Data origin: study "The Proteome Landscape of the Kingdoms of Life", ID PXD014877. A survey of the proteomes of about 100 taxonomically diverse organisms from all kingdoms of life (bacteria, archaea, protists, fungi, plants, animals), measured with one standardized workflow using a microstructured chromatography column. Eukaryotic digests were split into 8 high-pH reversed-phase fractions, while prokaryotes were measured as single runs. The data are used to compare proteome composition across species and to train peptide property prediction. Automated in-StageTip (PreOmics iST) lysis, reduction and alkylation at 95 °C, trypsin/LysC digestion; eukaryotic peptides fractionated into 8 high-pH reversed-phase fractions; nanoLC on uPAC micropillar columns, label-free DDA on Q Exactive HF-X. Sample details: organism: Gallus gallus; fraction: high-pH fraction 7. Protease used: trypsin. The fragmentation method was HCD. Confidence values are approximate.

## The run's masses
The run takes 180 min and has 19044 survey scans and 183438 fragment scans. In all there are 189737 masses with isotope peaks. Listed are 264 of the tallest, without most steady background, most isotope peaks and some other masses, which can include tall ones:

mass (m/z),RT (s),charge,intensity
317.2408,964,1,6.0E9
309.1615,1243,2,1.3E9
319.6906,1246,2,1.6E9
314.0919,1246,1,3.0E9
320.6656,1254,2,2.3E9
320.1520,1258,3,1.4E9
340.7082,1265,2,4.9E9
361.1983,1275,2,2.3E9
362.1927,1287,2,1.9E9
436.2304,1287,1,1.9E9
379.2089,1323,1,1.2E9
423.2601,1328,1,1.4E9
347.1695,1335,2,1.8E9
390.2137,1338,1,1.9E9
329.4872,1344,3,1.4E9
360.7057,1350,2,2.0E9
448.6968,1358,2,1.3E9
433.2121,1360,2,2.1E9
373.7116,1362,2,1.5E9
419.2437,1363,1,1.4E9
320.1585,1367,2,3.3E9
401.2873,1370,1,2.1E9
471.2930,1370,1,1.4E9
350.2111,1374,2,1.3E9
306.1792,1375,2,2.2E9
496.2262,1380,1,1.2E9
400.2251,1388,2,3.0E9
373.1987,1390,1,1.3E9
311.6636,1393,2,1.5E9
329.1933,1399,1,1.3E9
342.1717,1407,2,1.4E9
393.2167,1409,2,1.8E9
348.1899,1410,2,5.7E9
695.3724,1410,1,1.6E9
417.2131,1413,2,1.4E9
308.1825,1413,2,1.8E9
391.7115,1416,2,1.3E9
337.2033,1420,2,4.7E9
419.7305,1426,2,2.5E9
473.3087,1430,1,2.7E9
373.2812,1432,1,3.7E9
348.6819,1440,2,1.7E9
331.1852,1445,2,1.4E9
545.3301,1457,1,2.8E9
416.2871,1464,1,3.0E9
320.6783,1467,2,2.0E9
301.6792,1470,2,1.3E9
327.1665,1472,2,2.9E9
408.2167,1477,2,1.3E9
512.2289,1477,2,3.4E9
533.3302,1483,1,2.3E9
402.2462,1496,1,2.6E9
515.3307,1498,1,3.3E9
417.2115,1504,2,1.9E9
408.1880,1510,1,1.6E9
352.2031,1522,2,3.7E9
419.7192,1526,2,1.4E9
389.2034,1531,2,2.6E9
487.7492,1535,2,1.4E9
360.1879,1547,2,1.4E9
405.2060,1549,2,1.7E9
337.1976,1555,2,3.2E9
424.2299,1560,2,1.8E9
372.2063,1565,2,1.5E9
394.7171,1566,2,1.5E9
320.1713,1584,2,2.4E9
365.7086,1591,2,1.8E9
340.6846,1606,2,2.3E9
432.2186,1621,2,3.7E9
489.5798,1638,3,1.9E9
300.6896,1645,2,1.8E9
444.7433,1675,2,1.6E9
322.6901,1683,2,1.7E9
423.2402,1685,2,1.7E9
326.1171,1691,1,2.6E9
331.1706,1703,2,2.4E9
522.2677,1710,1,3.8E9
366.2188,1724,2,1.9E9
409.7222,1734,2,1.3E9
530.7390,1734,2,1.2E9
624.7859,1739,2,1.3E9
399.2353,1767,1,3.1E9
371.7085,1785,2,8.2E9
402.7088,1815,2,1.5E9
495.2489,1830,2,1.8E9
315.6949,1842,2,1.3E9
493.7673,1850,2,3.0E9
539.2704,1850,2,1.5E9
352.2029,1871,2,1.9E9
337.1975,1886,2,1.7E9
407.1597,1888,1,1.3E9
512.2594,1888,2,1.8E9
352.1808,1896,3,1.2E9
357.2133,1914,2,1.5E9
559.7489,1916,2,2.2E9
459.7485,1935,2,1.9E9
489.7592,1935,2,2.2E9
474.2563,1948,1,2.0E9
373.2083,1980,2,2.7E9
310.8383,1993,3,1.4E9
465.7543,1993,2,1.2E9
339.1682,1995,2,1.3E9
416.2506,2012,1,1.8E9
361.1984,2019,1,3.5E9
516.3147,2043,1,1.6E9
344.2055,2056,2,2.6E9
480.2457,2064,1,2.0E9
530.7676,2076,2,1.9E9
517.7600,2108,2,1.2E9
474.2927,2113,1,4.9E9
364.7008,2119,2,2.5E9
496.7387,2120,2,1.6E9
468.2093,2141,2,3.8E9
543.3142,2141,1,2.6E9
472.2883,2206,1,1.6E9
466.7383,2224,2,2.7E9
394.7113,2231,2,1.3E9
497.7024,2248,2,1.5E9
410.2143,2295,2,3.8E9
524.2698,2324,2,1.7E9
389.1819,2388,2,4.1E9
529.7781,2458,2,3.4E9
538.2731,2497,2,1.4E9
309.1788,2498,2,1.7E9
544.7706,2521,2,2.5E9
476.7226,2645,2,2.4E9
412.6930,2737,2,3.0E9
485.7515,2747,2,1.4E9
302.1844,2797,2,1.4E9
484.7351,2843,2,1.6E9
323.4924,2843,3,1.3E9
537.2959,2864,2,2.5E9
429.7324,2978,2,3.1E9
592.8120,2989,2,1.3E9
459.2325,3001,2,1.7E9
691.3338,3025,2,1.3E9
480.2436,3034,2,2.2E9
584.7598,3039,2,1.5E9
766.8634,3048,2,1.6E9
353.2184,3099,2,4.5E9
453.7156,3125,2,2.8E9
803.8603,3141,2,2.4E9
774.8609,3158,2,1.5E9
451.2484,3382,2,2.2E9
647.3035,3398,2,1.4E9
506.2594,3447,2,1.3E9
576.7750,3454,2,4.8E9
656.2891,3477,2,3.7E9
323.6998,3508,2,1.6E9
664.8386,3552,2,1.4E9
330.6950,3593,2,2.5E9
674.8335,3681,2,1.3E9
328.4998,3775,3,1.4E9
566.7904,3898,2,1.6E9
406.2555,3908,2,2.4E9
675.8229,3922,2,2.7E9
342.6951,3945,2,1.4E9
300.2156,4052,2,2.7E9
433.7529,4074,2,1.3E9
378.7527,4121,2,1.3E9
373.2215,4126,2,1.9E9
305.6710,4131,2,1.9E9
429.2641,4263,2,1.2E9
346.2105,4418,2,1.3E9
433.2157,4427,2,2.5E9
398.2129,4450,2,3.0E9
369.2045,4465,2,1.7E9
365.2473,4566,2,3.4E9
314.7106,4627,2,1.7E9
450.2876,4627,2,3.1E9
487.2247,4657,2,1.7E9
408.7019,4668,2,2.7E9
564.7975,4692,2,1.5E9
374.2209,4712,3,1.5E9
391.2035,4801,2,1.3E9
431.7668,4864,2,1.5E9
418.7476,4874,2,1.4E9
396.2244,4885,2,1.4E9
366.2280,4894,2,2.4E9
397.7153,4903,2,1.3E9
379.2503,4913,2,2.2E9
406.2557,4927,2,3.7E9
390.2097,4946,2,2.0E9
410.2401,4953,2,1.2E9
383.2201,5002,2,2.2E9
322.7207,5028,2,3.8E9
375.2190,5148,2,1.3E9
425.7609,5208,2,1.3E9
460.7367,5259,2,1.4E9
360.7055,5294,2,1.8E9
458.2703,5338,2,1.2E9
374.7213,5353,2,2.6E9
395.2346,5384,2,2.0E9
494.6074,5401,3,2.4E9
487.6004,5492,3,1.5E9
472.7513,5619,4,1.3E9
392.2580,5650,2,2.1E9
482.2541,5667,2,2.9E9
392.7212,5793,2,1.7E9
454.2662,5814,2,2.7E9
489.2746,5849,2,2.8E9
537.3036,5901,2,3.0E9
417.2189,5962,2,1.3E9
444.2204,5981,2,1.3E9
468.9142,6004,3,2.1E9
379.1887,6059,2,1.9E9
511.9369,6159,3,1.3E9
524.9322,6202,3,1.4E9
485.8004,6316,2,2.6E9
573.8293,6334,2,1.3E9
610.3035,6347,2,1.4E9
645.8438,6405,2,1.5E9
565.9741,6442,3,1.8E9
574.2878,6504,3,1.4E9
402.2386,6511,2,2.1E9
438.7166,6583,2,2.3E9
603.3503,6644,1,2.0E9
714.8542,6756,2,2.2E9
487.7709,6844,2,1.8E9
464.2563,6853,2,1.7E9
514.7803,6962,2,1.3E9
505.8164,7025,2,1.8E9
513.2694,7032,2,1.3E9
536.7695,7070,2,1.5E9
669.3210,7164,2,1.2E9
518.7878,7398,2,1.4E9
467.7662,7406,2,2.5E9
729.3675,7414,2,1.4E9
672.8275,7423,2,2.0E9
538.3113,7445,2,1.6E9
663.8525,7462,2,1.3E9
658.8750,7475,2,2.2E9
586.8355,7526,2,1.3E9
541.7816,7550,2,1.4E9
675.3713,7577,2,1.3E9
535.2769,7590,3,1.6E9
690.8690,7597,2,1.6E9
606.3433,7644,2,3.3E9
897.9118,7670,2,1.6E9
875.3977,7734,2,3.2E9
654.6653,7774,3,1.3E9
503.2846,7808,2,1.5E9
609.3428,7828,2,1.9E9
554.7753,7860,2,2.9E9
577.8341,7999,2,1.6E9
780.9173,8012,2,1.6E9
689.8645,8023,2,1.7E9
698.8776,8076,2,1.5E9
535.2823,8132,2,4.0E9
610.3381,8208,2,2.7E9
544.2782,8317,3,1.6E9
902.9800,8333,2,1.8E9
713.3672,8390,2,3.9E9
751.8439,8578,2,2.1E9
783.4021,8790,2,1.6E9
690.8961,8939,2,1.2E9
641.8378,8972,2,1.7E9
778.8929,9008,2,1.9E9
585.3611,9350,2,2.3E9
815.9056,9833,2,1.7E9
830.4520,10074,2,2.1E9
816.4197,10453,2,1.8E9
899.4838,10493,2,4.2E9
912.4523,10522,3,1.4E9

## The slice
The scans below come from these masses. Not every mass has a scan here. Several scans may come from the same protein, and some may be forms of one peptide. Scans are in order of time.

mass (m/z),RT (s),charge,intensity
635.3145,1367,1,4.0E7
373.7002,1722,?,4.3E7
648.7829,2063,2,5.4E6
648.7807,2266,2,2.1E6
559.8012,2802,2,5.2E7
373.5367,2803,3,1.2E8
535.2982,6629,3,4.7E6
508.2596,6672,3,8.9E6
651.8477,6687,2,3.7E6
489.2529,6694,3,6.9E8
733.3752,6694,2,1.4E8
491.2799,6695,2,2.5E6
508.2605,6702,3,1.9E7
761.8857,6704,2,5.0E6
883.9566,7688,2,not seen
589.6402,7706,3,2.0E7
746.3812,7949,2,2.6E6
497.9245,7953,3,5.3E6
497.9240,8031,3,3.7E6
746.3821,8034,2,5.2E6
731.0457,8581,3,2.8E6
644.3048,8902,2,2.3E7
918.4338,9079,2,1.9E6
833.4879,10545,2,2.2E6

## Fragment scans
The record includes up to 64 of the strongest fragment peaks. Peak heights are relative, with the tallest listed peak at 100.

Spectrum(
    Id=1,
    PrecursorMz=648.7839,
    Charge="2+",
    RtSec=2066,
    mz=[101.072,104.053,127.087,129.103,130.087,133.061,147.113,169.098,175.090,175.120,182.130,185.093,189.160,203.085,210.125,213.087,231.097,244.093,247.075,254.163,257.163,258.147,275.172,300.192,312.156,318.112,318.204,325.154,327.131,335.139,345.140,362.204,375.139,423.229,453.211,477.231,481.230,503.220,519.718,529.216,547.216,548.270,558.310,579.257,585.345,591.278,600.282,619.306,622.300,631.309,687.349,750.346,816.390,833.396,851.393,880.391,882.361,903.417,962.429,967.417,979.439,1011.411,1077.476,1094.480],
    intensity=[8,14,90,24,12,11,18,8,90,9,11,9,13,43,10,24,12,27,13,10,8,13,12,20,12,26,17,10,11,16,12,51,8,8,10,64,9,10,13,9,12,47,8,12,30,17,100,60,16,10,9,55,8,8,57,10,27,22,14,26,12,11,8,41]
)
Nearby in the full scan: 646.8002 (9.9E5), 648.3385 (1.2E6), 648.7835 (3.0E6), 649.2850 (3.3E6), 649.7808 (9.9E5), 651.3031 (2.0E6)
Possible peptides: {"AMDQTMAAN(+0.98)SQK": "99%"}
Protein: UMP-CMP kinase (CMPK, Q5ZKE7)
Matched peaks:
immonium Q: 101.072
immonium M: 104.053
y1-H2O: 129.103
y1-NH3: 130.087
y1: 147.113
a2: 175.090
b2: 203.085
int(DQ): 244.093
int(MD): 247.075
y2-H2O: 257.163
y2-NH3: 258.147
y2: 275.172
b3: 318.112
int(DQT-H2O): 327.131
int(DQT): 345.140
y3: 362.204
y4: 477.231
y9-H2O²⁺: 481.230
b5: 547.216
y5: 548.270
y6: 619.306
y7: 750.346
y8: 851.393
y9-NH3: 962.429
y10: 1094.480

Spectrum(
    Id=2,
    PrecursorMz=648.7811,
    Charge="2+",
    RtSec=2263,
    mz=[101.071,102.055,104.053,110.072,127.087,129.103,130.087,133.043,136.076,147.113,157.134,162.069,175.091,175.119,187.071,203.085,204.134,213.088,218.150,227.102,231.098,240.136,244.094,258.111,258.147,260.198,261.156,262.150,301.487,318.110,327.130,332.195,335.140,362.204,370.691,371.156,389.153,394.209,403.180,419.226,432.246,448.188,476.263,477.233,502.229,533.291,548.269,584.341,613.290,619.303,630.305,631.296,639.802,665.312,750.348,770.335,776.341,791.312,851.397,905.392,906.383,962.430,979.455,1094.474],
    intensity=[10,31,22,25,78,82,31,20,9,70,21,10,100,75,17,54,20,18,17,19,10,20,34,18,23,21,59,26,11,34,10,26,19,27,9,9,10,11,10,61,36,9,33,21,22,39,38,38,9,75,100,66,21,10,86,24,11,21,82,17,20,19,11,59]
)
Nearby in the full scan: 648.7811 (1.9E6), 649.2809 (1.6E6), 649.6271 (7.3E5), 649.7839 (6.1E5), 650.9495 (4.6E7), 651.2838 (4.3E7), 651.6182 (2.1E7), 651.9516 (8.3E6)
Same precursor as scan 1, but 3 min later. Shared peaks include scan 1's y1, y3, y4, y5, y6, y7, y8 and y10.
Possible peptides: {"AMDQTMAAN(+0.98)SQK": "95%"}
Protein: UMP-CMP kinase (CMPK, Q5ZKE7)
Matched peaks:
immonium Q: 101.071
immonium M: 104.053
y1-H2O: 129.103
y1-NH3: 130.087
y1: 147.113
a2: 175.091
b2: 203.085
int(AAN(+0.98)): 258.111
y2-NH3: 258.147
b3: 318.110
y3: 362.204
int(MAAN(+0.98)): 389.153
y4: 477.233
y5: 548.269
y6: 619.303
y7: 750.348
y8: 851.397
y9-NH3: 962.430
y9: 979.455
y10: 1094.474

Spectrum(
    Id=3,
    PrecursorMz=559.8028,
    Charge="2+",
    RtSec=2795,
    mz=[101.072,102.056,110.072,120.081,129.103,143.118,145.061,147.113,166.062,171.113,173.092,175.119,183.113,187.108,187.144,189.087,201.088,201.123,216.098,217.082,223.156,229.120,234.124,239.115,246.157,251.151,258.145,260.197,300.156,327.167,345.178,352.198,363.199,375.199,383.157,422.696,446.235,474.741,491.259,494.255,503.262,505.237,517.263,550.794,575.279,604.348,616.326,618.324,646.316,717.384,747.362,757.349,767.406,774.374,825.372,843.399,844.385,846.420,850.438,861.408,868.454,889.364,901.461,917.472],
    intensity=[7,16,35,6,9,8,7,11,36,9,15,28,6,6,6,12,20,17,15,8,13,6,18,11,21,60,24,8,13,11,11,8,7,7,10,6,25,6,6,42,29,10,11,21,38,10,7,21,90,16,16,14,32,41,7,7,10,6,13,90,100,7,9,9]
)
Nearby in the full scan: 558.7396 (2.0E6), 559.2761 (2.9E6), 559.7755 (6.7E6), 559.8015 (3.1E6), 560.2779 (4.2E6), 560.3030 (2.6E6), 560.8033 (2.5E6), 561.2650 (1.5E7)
Possible peptides: {"IHTYLQSTR": "99%"}
Protein: UMP-CMP kinase (CMPK, Q5ZKE7)
Matched peaks:
immonium Q: 101.072
immonium H: 110.072
y1: 175.119
a2: 223.156
b2: 251.151
b3: 352.198
y3: 363.199
y6-H2O²⁺: 375.199
y4: 491.259
y8-H2O²⁺: 494.255
y8²⁺: 503.262
p-H2O²⁺: 550.794
y5: 604.348
y6: 767.406
y7-H2O: 850.438
y7: 868.454

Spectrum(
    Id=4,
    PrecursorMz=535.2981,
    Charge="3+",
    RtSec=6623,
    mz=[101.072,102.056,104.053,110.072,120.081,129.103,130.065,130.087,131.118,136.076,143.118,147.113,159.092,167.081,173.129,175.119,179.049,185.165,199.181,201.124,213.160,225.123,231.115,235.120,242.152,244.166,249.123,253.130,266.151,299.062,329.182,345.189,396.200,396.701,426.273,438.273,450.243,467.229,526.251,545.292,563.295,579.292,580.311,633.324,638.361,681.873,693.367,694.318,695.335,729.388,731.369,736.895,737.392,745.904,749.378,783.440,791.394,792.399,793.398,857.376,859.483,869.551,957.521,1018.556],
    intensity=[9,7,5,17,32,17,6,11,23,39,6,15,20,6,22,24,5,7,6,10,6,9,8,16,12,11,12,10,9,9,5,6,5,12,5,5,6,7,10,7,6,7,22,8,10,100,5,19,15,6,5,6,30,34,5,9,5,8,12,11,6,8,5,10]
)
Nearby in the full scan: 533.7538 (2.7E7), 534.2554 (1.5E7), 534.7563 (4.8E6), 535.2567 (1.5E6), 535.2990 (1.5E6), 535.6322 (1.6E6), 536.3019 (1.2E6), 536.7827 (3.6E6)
Possible peptides: {"LQSTRPIIDLYER": "99%"}
Protein: UMP-CMP kinase (CMPK, Q5ZKE7)
Matched peaks:
immonium Q: 101.072
immonium E: 102.056
immonium Y: 136.076
y1: 175.119
b2-NH3: 225.123
b2: 242.152
b3: 329.182
int(STR): 345.189
y6-NH3²⁺: 396.200
y3: 467.229
y4: 580.311
y10²⁺: 638.361
y11²⁺: 681.873
y5: 695.335
y12-H2O²⁺: 736.895
y12-NH3²⁺: 737.392
y12²⁺: 745.904
y6-NH3: 791.394
y8: 1018.556

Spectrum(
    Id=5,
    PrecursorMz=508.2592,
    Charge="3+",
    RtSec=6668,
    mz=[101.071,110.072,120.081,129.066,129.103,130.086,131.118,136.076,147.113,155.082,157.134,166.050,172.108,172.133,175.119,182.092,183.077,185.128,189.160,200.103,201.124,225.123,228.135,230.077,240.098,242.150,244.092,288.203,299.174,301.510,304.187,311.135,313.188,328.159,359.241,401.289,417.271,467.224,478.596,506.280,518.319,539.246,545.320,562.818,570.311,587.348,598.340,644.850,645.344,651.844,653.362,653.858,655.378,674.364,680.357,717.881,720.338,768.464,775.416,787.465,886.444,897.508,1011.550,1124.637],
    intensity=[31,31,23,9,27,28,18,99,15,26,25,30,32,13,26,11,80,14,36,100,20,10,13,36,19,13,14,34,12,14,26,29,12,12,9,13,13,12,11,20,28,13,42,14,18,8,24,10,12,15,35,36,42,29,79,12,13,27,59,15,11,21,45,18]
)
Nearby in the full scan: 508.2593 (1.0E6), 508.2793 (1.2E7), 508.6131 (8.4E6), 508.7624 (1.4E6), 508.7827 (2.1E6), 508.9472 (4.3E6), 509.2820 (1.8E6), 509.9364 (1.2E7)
Possible peptides: {"YGYTH(+57.02)LSAGDLLR": "55%", "YGYTHLSAGD(+57.02)LLR": "5%"}
Protein: UMP-CMP kinase (CMPK, Q5ZKE7) (or a close relative), if the peptide is right
Matched peaks (first sequence):
immonium H: 110.072
immonium Y: 136.076
y1: 175.119
y2: 288.203
y3: 401.289
y10²⁺: 570.311
y11²⁺: 651.844
y12²⁺: 680.357

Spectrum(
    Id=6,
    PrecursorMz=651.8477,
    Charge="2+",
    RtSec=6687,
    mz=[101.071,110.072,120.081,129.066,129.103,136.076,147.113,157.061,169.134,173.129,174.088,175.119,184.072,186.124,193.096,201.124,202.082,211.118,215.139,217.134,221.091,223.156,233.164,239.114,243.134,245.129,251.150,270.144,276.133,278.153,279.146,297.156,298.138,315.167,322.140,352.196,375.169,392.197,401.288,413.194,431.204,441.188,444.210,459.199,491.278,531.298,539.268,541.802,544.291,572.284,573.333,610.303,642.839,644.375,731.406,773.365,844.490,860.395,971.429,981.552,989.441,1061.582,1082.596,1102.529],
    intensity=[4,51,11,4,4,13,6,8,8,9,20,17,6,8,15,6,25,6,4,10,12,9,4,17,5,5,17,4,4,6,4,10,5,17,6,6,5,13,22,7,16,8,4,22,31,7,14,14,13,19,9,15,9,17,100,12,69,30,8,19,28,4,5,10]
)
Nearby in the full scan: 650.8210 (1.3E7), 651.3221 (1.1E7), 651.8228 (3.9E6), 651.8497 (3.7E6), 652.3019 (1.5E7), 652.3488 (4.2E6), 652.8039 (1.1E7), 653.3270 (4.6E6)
Possible peptides: {"GYTHLSAGDLLR": "90%"}
Protein: UMP-CMP kinase (CMPK, Q5ZKE7) (or a close relative)
Matched peaks:
int(AG-CO): 101.071
immonium H: 110.072
int(AG): 129.066
immonium Y: 136.076
int(LS-CO): 173.129
y1: 175.119
a2: 193.096
int(LS): 201.124
int(TH-CO): 211.118
b2: 221.091
int(HL-CO): 223.156
int(TH): 239.114
int(HL): 251.150
b3: 322.140
int(THL): 352.196
y3: 401.288
a4: 431.204
b4-H2O: 441.188
b4: 459.199
y9²⁺: 491.278
y10²⁺: 541.802
a5: 544.291
b5: 572.284
y5: 573.333
p-H2O²⁺: 642.839
y6: 644.375
y7: 731.406
y8: 844.490
y9: 981.552
y10: 1082.596

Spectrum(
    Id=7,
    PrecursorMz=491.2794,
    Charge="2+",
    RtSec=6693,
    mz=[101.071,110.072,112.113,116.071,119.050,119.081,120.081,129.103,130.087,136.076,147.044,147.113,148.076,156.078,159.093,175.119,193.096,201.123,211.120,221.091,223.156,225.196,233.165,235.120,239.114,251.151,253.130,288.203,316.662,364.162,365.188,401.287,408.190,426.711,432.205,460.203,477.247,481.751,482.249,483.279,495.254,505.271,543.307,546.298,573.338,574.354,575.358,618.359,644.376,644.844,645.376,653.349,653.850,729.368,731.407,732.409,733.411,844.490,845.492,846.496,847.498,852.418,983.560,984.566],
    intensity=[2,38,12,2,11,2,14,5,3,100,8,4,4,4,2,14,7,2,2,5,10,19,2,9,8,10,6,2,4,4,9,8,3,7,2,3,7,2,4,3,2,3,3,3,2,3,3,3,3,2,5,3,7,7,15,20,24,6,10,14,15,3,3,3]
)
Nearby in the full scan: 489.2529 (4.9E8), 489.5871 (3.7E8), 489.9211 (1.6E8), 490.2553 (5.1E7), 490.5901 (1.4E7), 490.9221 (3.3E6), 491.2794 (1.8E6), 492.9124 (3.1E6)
Against scan 6, this peptide measures about 321.14 Da lighter. Shared peaks include that scan's y1, y3, y5, y6, y7 and y8. Moved by the same mass: scan 6's b5 to 251.151 (b2 here).
Possible peptides: {"HLSAGDLLR": "95%"}
Protein: UMP-CMP kinase (CMPK, Q5ZKE7) (or a close relative)
Matched peaks:
immonium H: 110.072
y1: 175.119
a2: 223.156
b2: 251.151
y2: 288.203
y3: 401.287
y5: 573.338
y6: 644.376
y7: 731.407
y8: 844.490

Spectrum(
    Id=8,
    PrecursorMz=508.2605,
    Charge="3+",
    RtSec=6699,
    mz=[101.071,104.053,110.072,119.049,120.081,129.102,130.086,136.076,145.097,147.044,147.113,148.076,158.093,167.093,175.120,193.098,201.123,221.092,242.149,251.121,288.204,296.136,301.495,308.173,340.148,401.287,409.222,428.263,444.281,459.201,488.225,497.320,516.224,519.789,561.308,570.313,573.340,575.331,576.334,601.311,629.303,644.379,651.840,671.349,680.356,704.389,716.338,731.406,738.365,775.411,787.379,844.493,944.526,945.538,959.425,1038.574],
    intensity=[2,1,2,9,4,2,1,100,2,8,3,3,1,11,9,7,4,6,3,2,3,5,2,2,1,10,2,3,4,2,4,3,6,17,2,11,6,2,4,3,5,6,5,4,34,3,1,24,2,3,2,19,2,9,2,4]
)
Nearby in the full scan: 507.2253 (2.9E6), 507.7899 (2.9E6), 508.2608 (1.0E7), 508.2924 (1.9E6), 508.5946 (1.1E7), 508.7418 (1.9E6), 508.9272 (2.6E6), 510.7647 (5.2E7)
Against scan 6, this peptide measures about 220.08 Da heavier. Recurring here: that scan's y1, y3, y5, y6, y7 and y8. Moved by the same mass, divided by the ion's charge: that scan's y10²⁺ to 651.840 (y11²⁺ here).
Possible peptides: {"YGYTH(+57.02)LSAGDLLR": "90%"}
Protein: UMP-CMP kinase (CMPK, Q5ZKE7) (or a close relative)
Matched peaks:
immonium H: 110.072
immonium Y: 136.076
y1-NH3: 158.093
y1: 175.120
a2: 193.098
int(LS): 201.123
b2: 221.092
y2: 288.204
int(TH(+57.02)): 296.136
int(H(+57.02)L): 308.173
b5²⁺: 340.148
y3: 401.287
int(TH(+57.02)L): 409.222
int(YTH(+57.02)): 459.201
int(GYTH(+57.02)): 516.224
y9²⁺: 519.789
y10-H2O²⁺: 561.308
y10²⁺: 570.313
y5: 573.340
y6: 644.379
y11²⁺: 651.840
y12-H2O²⁺: 671.349
y12²⁺: 680.356
y7: 731.406
y8: 844.493
y9: 1038.574

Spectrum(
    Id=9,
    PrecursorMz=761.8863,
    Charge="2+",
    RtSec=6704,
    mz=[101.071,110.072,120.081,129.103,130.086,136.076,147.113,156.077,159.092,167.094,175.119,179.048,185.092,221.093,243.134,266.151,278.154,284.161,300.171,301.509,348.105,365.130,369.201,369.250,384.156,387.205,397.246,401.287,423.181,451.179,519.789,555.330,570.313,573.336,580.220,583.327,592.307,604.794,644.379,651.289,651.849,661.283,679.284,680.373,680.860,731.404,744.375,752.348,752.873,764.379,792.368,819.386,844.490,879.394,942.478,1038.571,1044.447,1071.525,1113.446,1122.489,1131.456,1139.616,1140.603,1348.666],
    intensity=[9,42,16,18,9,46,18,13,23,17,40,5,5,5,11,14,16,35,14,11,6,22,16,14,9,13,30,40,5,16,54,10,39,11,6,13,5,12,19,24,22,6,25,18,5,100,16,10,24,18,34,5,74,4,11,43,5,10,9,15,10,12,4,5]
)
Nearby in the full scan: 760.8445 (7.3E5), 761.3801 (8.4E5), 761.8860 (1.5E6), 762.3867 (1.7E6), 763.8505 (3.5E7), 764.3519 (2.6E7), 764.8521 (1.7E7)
The same neutral mass as scan 8, in a different charge state and at about the same time. Shared peaks include scan 8's y5, y6, y7, y8, y9, y9²⁺, y10²⁺ and y11²⁺.
Possible peptides: {"YGYTH(+57.02)LSAGDLLR": "90%"}
Protein: UMP-CMP kinase (CMPK, Q5ZKE7) (or a close relative)
Matched peaks:
immonium H: 110.072
immonium Y: 136.076
y1: 175.119
b2: 221.093
b3: 384.156
y3: 401.287
y9²⁺: 519.789
y5-H2O: 555.330
y10²⁺: 570.313
y5: 573.336
y6: 644.379
a5: 651.289
y11²⁺: 651.849
b5: 679.284
y7: 731.404
b6: 792.368
y8: 844.490
b7: 879.394
y9: 1038.571
b10: 1122.489
y10: 1139.616
b12: 1348.666

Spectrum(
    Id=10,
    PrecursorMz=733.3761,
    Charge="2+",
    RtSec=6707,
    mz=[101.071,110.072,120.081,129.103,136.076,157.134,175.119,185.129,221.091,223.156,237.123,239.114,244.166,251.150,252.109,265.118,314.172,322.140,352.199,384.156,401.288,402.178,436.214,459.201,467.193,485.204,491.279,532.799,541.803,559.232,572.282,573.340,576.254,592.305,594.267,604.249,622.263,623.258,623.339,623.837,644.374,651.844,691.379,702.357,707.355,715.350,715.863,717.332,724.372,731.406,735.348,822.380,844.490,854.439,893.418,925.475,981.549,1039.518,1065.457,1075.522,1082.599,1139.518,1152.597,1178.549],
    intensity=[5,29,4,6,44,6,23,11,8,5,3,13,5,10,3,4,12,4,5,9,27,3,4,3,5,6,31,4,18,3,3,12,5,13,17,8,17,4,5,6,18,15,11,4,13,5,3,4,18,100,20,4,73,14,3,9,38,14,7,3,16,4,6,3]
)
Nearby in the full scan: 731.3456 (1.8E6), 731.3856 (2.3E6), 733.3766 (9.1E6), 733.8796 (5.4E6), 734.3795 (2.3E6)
Relative to scan 9, this peptide measures about 57.02 Da lighter. Recurring here: that scan's b2, b3, y1, y3, y5, y6, y7 and y8. Moved by the same mass: scan 9's b5 to 622.263, b6 to 735.348, b7 to 822.380, b10 to 1065.457, y9 to 981.549.
Possible peptides: {"YGYTHLSAGDLLR": "99%"}
Protein: UMP-CMP kinase (CMPK, Q5ZKE7) (or a close relative)
Matched peaks:
immonium H: 110.072
immonium Y: 136.076
y1: 175.119
b2: 221.091
int(HL-CO): 223.156
int(YT-CO): 237.123
int(TH): 239.114
int(HL): 251.150
int(YT): 265.118
int(GYT): 322.140
int(THL): 352.199
b3: 384.156
y3: 401.288
int(YTH): 402.178
int(GYTH): 459.201
b4-H2O: 467.193
b4: 485.204
y9²⁺: 491.279
y10-H2O²⁺: 532.799
y10²⁺: 541.803
y5: 573.340
a5: 594.267
b5-H2O: 604.249
b5: 622.263
y11²⁺: 623.339
y11²⁺ M+1: 623.837
y6: 644.374
y12²⁺: 651.844
a6: 707.355
b6-H2O: 717.332
p-H2O²⁺: 724.372
y7: 731.406
b6: 735.348
b7: 822.380
y8: 844.490
b8: 893.418
y9: 981.549
b10: 1065.457
y10: 1082.599
b11: 1178.549

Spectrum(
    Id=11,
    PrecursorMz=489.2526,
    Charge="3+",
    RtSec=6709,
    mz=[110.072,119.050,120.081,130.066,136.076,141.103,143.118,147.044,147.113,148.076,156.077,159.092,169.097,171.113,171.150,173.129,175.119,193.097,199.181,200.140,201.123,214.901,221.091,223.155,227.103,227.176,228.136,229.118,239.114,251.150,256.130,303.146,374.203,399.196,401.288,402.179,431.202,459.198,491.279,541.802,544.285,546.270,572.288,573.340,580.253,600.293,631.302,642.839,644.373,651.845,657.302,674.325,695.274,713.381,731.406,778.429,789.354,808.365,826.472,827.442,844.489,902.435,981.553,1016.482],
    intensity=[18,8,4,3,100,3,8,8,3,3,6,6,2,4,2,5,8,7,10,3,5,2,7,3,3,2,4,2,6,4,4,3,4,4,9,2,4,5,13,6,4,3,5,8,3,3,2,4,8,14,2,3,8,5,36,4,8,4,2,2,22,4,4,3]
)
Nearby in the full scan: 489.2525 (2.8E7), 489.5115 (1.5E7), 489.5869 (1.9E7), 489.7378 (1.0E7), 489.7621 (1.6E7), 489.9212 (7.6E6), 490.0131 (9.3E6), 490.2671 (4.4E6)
The same neutral mass as scan 10, in a different charge state and at about the same time. Shared peaks include that scan's y5, y6, y7, y8, y9, y9²⁺, y10²⁺ and y12²⁺.
Possible peptides: {"YGYTHLSAGDLLR": "99%"}
Protein: UMP-CMP kinase (CMPK, Q5ZKE7) (or a close relative)
Matched peaks:
immonium H: 110.072
immonium Y: 136.076
int(LS-CO): 173.129
y1: 175.119
a2: 193.097
int(LL-CO): 199.181
int(LS): 201.123
b2: 221.091
int(HL-CO): 223.155
int(LL): 227.176
int(DL): 229.118
int(TH): 239.114
int(HL): 251.150
y3: 401.288
int(YTH): 402.179
int(GYTH): 459.198
y9²⁺: 491.279
y10²⁺: 541.802
y5: 573.340
y12-H2O²⁺: 642.839
y6: 644.373
y12²⁺: 651.845
y7: 731.406
y8-H2O: 826.472
y8: 844.489
y9: 981.553

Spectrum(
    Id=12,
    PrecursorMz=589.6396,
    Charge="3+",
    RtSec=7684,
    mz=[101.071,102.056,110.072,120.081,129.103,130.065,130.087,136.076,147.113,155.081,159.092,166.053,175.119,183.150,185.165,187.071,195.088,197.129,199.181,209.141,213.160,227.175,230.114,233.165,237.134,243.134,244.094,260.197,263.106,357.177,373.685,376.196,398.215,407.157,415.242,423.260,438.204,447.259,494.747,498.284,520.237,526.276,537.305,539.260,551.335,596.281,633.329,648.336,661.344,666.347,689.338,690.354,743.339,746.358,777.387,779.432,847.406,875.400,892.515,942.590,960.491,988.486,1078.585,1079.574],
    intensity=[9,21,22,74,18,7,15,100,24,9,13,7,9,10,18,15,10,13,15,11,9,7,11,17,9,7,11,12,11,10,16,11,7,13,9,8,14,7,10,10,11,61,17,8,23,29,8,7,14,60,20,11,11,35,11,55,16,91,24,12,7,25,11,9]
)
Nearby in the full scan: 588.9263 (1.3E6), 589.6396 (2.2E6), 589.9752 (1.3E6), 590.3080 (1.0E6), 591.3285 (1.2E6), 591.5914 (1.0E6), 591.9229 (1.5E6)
Possible peptides: {"RPGSQYGELIENYIK": "99%"}
Protein: UMP-CMP kinase (CMPK, Q5ZKE7)
Matched peaks:
immonium Q: 101.071
immonium E: 102.056
y1-H2O: 129.103
y1-NH3: 130.087
immonium Y: 136.076
y1: 147.113
int(PG): 155.081
int(GE): 187.071
int(LI-CO): 199.181
int(LI): 227.175
b2-NH3: 237.134
int(EL): 243.134
int(EN): 244.094
y2: 260.197
int(IEN): 357.177
b7²⁺: 373.685
b4: 398.215
int(ENY): 407.157
y3: 423.260
b8²⁺: 438.204
b9²⁺: 494.747
b5: 526.276
y4: 537.305
y5-H2O: 648.336
a6: 661.344
y5: 666.347
b6: 689.338
b7: 746.358
y6: 779.432
a8: 847.406
b8: 875.400
y7: 892.515
a9: 960.491
b9: 988.486
y9: 1078.585

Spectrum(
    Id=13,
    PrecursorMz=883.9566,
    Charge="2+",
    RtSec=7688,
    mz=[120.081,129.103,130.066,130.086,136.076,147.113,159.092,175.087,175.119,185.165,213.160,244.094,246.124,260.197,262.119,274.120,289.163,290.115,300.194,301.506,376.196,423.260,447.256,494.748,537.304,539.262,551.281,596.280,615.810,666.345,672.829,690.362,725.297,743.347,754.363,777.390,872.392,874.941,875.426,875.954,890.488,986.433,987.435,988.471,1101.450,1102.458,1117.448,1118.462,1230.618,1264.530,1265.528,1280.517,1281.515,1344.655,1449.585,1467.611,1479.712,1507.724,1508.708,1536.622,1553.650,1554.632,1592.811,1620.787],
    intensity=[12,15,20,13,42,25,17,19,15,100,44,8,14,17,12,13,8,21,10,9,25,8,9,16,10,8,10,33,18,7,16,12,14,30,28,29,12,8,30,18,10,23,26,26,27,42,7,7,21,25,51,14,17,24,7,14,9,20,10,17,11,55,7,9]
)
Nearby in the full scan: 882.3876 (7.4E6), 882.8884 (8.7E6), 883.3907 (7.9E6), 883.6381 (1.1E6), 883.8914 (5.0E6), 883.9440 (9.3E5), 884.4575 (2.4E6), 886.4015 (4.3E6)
Same neutral mass as scan 12, in a different charge state and at about the same time. The peaks in common include scan 12's b9²⁺, y1, y2, y3, y4 and y5.
Possible peptides: {"RPGSQYGELIENYIK": "90%"}
Protein: UMP-CMP kinase (CMPK, Q5ZKE7)
Matched peaks:
y1-H2O: 129.103
y1-NH3: 130.086
immonium Y: 136.076
y1: 147.113
y2: 260.197
y3: 423.260
b9²⁺: 494.748
y4: 537.304
b10²⁺: 551.281
b11²⁺: 615.810
y5: 666.345
b12²⁺: 672.829
b13²⁺: 754.363
p-H2O²⁺: 874.941
b11: 1230.618
b12: 1344.655
b13: 1507.724
y14-H2O: 1592.811
b14: 1620.787

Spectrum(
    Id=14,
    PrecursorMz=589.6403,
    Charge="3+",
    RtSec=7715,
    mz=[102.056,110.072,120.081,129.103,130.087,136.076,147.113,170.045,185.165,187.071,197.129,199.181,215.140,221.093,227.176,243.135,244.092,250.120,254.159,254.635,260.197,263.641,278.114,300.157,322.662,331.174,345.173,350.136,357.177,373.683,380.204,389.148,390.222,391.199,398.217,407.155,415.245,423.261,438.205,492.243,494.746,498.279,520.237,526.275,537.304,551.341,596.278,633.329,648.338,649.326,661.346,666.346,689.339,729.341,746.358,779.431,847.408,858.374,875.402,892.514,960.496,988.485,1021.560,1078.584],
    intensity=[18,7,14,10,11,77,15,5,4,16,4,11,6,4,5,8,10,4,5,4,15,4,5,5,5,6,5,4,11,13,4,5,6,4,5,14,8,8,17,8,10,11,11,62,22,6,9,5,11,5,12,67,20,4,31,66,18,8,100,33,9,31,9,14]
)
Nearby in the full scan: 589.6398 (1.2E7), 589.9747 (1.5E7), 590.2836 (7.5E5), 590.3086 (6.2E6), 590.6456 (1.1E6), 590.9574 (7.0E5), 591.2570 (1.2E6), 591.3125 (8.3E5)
The same neutral mass as scan 13, at another charge and at about the same time. The peaks in common include that scan's b9²⁺, y1, y2, y3, y4 and y5.
Possible peptides: {"RPGSQYGELIENYIK": "99%"}
Protein: UMP-CMP kinase (CMPK, Q5ZKE7)
Matched peaks:
immonium E: 102.056
y1-H2O: 129.103
y1-NH3: 130.087
immonium Y: 136.076
y1: 147.113
int(GE): 187.071
int(LI-CO): 199.181
int(EL-CO): 215.140
int(YG): 221.093
int(LI): 227.176
int(EL): 243.135
int(EN): 244.092
int(NY-CO): 250.120
b2: 254.159
b5-H2O²⁺: 254.635
y2: 260.197
b5²⁺: 263.641
int(NY): 278.114
int(GEL): 300.157
b6²⁺: 345.173
int(YGE): 350.136
int(IEN): 357.177
b7²⁺: 373.683
b4-H2O: 380.204
int(ENY-H2O): 389.148
y6²⁺: 390.222
int(NYI): 391.199
b4: 398.217
int(ENY): 407.155
y3: 423.261
b8²⁺: 438.205
b9²⁺: 494.746
a5: 498.279
int(IENY): 520.237
b5: 526.275
y4: 537.304
y5-H2O: 648.338
y5-NH3: 649.326
a6: 661.346
y5: 666.346
b6: 689.339
b7: 746.358
y6: 779.431
a8: 847.408
b8-NH3: 858.374
b8: 875.402
y7: 892.514
a9: 960.496
b9: 988.485
y8: 1021.560
y9: 1078.584

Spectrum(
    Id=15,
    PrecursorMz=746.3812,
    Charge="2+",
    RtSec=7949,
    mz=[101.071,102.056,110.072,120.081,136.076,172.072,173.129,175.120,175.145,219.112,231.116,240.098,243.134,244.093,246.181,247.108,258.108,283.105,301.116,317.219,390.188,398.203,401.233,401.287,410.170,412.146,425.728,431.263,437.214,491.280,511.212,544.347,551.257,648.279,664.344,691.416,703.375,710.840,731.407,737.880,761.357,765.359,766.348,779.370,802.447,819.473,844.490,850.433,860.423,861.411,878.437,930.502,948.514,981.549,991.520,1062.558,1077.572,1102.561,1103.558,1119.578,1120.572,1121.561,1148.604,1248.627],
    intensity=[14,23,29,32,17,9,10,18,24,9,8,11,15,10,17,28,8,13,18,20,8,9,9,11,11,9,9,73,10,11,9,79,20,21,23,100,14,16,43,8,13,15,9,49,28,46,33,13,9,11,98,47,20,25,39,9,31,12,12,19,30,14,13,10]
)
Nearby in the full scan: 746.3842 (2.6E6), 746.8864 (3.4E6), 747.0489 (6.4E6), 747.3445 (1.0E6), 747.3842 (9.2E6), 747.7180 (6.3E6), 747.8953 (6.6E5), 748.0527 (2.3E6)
Compared with scan 10, this peptide measures about 26.01 Da heavier. Recurring here: scan 10's y1, y3, y7, y8, y9 and y9²⁺. Moved by the same mass: scan 10's b2 to 247.108, b3 to 410.170, b5 to 648.279, b6 to 761.357.
Possible peptides: {"(+26.02)-YGYTHLSAGDLLR": "80%"}
Protein: UMP-CMP kinase (CMPK, Q5ZKE7) (or a close relative), if the peptide is right
Matched peaks:
immonium H: 110.072
immonium Y: 136.076
y1: 175.120
a2: 219.112
b2: 247.108
y3: 401.287
b3: 410.170
y9²⁺: 491.280
b5: 648.279
y7: 731.407
b6: 761.357
y8: 844.490
y9: 981.549

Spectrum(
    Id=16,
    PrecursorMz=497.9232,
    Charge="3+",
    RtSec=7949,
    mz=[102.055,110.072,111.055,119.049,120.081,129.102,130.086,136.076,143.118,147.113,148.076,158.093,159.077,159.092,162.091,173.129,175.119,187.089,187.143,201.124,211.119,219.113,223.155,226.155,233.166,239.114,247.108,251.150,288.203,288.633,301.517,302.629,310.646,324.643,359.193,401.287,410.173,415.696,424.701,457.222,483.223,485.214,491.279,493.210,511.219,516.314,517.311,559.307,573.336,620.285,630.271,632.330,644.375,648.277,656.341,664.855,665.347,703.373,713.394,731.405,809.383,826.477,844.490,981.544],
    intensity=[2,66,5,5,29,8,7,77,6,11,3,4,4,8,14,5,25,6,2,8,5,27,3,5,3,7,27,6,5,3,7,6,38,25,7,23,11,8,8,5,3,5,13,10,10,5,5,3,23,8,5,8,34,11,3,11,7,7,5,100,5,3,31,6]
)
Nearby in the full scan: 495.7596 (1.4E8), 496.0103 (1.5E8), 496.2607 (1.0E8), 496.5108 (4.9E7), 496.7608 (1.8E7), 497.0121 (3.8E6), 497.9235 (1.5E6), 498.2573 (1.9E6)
Relative to scan 10, the neutral mass is about 26.01 Da heavier. The peaks in common include scan 10's y1, y3, y5, y6, y7, y8, y9 and y9²⁺. Shifted by that mass: scan 10's b2 to 247.108, b3 to 410.173, b4 to 511.219, b5 to 648.277.
Possible peptides: {"(+26.02)-YGYTHLSAGDLLR": "80%"}
Protein: UMP-CMP kinase (CMPK, Q5ZKE7) (or a close relative), if the peptide is right
Matched peaks:
immonium H: 110.072
immonium Y: 136.076
y1-NH3: 158.093
int(SA): 159.077
a1: 162.091
int(LS-CO): 173.129
y1: 175.119
int(LS): 201.124
int(TH-CO): 211.119
a2: 219.113
int(HL-CO): 223.155
int(TH): 239.114
b2: 247.108
int(HL): 251.150
y2: 288.203
b5²⁺: 324.643
y3: 401.287
b3: 410.173
b7-H2O²⁺: 415.696
b7²⁺: 424.701
a4: 483.223
y9²⁺: 491.279
b4-H2O: 493.210
b4: 511.219
y4: 516.314
y5: 573.336
a5: 620.285
b5-H2O: 630.271
y6: 644.375
b5: 648.277
y7-H2O: 713.394
y7: 731.405
y8-H2O: 826.477
y8: 844.490
y9: 981.544

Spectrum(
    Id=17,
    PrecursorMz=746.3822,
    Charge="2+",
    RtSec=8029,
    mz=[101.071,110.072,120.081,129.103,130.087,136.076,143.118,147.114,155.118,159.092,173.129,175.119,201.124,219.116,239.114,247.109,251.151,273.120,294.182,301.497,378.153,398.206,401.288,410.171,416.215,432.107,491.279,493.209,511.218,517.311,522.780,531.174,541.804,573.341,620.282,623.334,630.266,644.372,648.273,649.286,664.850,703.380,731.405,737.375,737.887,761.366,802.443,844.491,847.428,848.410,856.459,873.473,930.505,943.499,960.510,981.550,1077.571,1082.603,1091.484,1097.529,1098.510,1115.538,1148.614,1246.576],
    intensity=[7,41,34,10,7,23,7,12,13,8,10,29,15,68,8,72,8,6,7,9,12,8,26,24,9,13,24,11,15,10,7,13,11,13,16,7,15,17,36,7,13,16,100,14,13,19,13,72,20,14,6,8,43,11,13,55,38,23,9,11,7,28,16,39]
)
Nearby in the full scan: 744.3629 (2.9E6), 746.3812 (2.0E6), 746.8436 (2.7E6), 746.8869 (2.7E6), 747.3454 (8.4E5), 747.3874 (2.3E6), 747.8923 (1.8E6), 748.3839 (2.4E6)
Relative to scan 10, this peptide measures about 26.01 Da heavier. Recurring here: that scan's y6, y7, y8, y9, y9²⁺, y10, y10²⁺ and y11²⁺. Shifted by that mass: scan 10's b2 to 247.109, b3 to 410.171, b4 to 511.218, b5 to 648.273, b6 to 761.366.
Possible peptides: {"(+26.02)-YGYTHLSAGDLLR": "75%"}
Protein: UMP-CMP kinase (CMPK, Q5ZKE7) (or a close relative), if the peptide is right
Matched peaks:
immonium H: 110.072
immonium Y: 136.076
int(LS-CO): 173.129
y1: 175.119
int(LS): 201.124
a2: 219.116
int(TH): 239.114
b2: 247.109
int(HL): 251.151
y3: 401.288
b3: 410.171
y9²⁺: 491.279
b4-H2O: 493.209
b4: 511.218
y10²⁺: 541.804
y5: 573.341
a5: 620.282
y11²⁺: 623.334
b5-H2O: 630.266
y6: 644.372
b5: 648.273
y7: 731.405
p-H2O²⁺: 737.375
b6: 761.366
y8: 844.491
y9: 981.550
y10: 1082.603
b10: 1091.484

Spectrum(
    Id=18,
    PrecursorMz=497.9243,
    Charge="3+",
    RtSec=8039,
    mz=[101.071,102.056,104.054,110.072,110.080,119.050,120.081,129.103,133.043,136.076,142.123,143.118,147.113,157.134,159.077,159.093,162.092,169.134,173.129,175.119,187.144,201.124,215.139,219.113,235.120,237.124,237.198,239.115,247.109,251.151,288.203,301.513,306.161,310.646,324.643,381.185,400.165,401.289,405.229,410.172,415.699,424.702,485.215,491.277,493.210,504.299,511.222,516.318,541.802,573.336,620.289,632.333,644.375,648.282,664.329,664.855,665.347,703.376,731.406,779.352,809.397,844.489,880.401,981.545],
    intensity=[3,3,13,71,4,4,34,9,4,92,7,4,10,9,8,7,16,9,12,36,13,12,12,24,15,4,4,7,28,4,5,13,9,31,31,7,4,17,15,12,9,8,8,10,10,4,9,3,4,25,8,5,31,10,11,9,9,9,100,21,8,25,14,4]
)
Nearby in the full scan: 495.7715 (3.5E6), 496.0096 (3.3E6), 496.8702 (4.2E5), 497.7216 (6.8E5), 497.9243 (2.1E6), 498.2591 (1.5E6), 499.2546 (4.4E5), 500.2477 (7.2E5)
Relative to scan 10, the neutral mass is about 26.01 Da heavier. The peaks in common include that scan's y3, y5, y6, y7, y8, y9, y9²⁺ and y10²⁺. Moved by the same mass: that scan's b2 to 247.109, b3 to 410.172, b4 to 511.222, b5 to 648.282.
Possible peptides: {"(+26.02)-YGYTHLSAGDLLR": "70%"}
Protein: UMP-CMP kinase (CMPK, Q5ZKE7) (or a close relative), if the peptide is right
Matched peaks:
immonium H: 110.072
immonium Y: 136.076
int(SA): 159.077
a1: 162.092
int(LS-CO): 173.129
y1: 175.119
int(LS): 201.124
a2: 219.113
int(TH): 239.115
b2: 247.109
int(HL): 251.151
y2: 288.203
b5²⁺: 324.643
b6²⁺: 381.185
y3: 401.289
b3: 410.172
b7-H2O²⁺: 415.699
b7²⁺: 424.702
y9²⁺: 491.277
b4-H2O: 493.210
b4: 511.222
y4: 516.318
y10²⁺: 541.802
y5: 573.336
y6: 644.375
b5: 648.282
y7: 731.406
y8: 844.489
y9: 981.545

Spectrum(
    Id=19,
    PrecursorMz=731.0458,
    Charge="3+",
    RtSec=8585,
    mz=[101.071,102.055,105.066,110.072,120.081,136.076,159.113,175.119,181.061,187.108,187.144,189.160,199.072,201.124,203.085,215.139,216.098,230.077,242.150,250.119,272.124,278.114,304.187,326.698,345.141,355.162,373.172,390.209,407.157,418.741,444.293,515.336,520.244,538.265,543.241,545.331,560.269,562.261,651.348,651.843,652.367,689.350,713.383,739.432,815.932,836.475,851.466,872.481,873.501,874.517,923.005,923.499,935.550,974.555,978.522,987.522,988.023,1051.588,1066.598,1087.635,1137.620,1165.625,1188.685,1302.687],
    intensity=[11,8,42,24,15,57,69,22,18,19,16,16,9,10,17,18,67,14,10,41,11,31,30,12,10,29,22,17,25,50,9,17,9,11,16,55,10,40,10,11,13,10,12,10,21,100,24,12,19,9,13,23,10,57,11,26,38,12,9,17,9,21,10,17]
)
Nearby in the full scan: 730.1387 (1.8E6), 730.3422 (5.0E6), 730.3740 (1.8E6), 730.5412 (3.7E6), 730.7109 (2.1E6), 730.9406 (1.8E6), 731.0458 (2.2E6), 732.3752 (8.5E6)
Possible peptides: {"SQETISQLHNTVSLIEYAR at M+2": "99%"}
Protein: Perilipin (PLIN2, A0A8V0YUP0)
Matched peaks:
immonium Q: 101.071
immonium E: 102.055
immonium H: 110.072
immonium Y: 136.076
y1: 175.119
b2-NH3: 199.072
b2: 216.098
b3: 345.141
y4: 538.265
y5: 651.348
y11²⁺: 651.843
y14²⁺: 815.932
y7: 851.466
y15²⁺: 872.481
y16²⁺: 923.005
y16²⁺ M+1: 923.499
y17-H2O²⁺: 978.522
y17²⁺: 987.522
y17²⁺ M+1: 988.023
y9: 1051.588
y10: 1165.625
y11: 1302.687

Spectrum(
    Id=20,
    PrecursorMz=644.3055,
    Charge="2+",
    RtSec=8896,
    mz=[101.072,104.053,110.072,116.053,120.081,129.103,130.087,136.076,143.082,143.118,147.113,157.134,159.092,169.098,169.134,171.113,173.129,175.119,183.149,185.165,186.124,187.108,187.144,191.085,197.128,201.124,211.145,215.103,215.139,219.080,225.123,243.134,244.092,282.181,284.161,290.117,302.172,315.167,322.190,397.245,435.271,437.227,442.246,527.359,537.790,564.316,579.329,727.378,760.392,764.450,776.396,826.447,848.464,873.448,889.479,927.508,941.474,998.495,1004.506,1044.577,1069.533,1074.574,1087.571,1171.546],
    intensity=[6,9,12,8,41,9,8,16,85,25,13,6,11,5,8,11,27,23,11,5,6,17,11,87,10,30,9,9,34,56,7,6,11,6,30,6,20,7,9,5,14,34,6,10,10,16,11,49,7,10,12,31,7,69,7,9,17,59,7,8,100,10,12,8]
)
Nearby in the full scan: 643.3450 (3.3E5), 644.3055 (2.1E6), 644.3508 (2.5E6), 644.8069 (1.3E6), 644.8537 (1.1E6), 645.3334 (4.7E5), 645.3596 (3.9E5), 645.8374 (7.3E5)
Possible peptides: {"SMAGDVYEIFR": "99%"}
Protein: Perilipin (PLIN2, A0A8V0YUP0)
Matched peaks:
immonium M: 104.053
immonium F: 120.081
immonium Y: 136.076
y1: 175.119
int(DV-CO): 187.108
a2: 191.085
int(DV): 215.103
int(EI-CO): 215.139
b2: 219.080
int(EI-H2O): 225.123
int(EI): 243.134
int(AGD): 244.092
b3: 290.117
y2: 322.190
y3: 435.271
y4: 564.316
y5: 727.378
y6: 826.447
y7: 941.474
y8: 998.495
y9: 1069.533

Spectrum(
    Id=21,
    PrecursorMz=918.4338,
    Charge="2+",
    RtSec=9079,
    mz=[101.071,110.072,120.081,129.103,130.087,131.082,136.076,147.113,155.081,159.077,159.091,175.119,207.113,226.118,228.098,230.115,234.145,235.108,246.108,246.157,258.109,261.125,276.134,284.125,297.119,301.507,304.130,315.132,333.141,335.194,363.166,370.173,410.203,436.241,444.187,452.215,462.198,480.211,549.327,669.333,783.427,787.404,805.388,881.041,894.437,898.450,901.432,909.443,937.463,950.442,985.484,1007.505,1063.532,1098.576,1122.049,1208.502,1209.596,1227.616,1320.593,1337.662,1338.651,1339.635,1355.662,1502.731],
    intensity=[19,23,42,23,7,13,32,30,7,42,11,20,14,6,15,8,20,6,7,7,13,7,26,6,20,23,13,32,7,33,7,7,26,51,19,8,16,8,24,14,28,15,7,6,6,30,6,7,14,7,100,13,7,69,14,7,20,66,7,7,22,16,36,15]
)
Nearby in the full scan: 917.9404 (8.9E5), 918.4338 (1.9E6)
Possible peptides: {"SASSFQELSDSFLTTSK at M+1": "90%"}
Protein: Perilipin (PLIN2, A0A8V0YUP0)
Matched peaks:
immonium Q: 101.071
immonium F: 120.081
y1-H2O: 129.103
y1-NH3: 130.087
a2: 131.082
y1: 147.113
b2: 159.077
int(SF-CO): 207.113
b3-H2O: 228.098
int(QE-CO): 230.115
y2: 234.145
int(SF): 235.108
b3: 246.108
int(QE): 258.109
int(FQ): 276.134
b4-H2O: 315.132
b4: 333.141
y3: 335.194
int(SFQ): 363.166
y4: 436.241
a5: 452.215
b5-H2O: 462.198
b5: 480.211
y5: 549.327
y12-H2O²⁺: 669.333
y7: 783.427
y8: 898.450
y9: 985.484
y10: 1098.576
y11-H2O: 1209.596
y11: 1227.616
y12-H2O: 1337.662
y12-NH3: 1338.651
y12: 1355.662
y13: 1502.731

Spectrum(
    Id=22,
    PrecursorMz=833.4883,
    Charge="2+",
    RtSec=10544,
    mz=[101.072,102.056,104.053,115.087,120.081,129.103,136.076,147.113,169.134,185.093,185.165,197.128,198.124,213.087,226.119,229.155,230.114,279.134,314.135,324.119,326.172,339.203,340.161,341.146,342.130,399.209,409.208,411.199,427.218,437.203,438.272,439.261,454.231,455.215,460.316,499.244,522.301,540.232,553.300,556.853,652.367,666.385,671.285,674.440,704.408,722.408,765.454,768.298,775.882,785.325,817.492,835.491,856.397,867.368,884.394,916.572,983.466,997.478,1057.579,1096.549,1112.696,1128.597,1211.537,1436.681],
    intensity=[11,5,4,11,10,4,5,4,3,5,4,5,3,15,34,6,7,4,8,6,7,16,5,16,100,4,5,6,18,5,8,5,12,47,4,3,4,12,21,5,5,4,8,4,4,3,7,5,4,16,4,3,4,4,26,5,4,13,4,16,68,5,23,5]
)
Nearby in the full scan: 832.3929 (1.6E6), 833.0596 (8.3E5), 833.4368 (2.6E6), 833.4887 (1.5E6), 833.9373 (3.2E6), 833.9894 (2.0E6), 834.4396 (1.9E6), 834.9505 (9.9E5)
Possible peptides: {"(+26.02)-EGEIVPVEITISLLK": "90%"}
Protein: UMP-CMP kinase (CMPK, Q5ZKE7)
Matched peaks:
immonium E: 102.056
y1-H2O: 129.103
y1: 147.113
a2: 185.093
b2: 213.087
a3: 314.135
b3-H2O: 324.119
int(PVE): 326.172
b3: 342.130
a4: 427.218
b4-H2O: 437.203
b4: 455.215
y4: 460.316
y10²⁺: 556.853
y6: 674.440
y8: 916.572
y10: 1112.696

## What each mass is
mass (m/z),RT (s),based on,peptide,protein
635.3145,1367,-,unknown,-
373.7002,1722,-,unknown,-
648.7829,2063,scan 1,AMDQTMAAN(+0.98)SQK,CMPK
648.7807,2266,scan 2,AMDQTMAAN(+0.98)SQK,CMPK
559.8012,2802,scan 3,IHTYLQSTR,CMPK
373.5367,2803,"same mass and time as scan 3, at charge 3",IHTYLQSTR,CMPK
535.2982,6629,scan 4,LQSTRPIIDLYER,CMPK
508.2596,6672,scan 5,YGYTH(+57.02)LSAGDLLR (uncertain),"CMPK (or a close relative), if the peptide is right"
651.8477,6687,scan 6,GYTHLSAGDLLR,CMPK (or a close relative)
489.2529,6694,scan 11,YGYTHLSAGDLLR,CMPK (or a close relative)
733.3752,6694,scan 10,YGYTHLSAGDLLR,CMPK (or a close relative)
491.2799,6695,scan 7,HLSAGDLLR,CMPK (or a close relative)
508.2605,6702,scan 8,YGYTH(+57.02)LSAGDLLR,CMPK (or a close relative)
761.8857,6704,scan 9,YGYTH(+57.02)LSAGDLLR,CMPK (or a close relative)
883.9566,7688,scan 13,RPGSQYGELIENYIK,CMPK
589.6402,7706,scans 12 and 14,RPGSQYGELIENYIK,CMPK
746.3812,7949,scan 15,(+26.02)-YGYTHLSAGDLLR (uncertain),"CMPK (or a close relative), if the peptide is right"
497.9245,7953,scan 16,(+26.02)-YGYTHLSAGDLLR (uncertain),"CMPK (or a close relative), if the peptide is right"
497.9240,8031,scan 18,(+26.02)-YGYTHLSAGDLLR (uncertain),"CMPK (or a close relative), if the peptide is right"
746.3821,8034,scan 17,(+26.02)-YGYTHLSAGDLLR (uncertain),"CMPK (or a close relative), if the peptide is right"
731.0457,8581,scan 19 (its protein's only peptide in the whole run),SQETISQLHNTVSLIEYAR at M+2,PLIN2 (rests on one peptide)
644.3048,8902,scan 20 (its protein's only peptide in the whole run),SMAGDVYEIFR,PLIN2 (rests on one peptide)
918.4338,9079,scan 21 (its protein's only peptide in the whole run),SASSFQELSDSFLTTSK at M+1,PLIN2 (rests on one peptide)
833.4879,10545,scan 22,(+26.02)-EGEIVPVEITISLLK,CMPK

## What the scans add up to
- Scans 1, 2, 3, 4, 6, 7, 8, 9, 10, 11, 12, 13, 14 and 22: 8 peptides of UMP-CMP kinase (CMPK, Q5ZKE7). These scans cover residues 27-39, 44-73, 75-86 and 152-168 of its 196 residues. 3 of the peptides could also come from a close relative. Scans 5, 15, 16, 17 and 18 may belong here too.
- Scans 19, 20 and 21: 3 peptides of Perilipin (PLIN2, A0A8V0YUP0). These scans cover residues 247-265 and 349-376 of its 446 residues.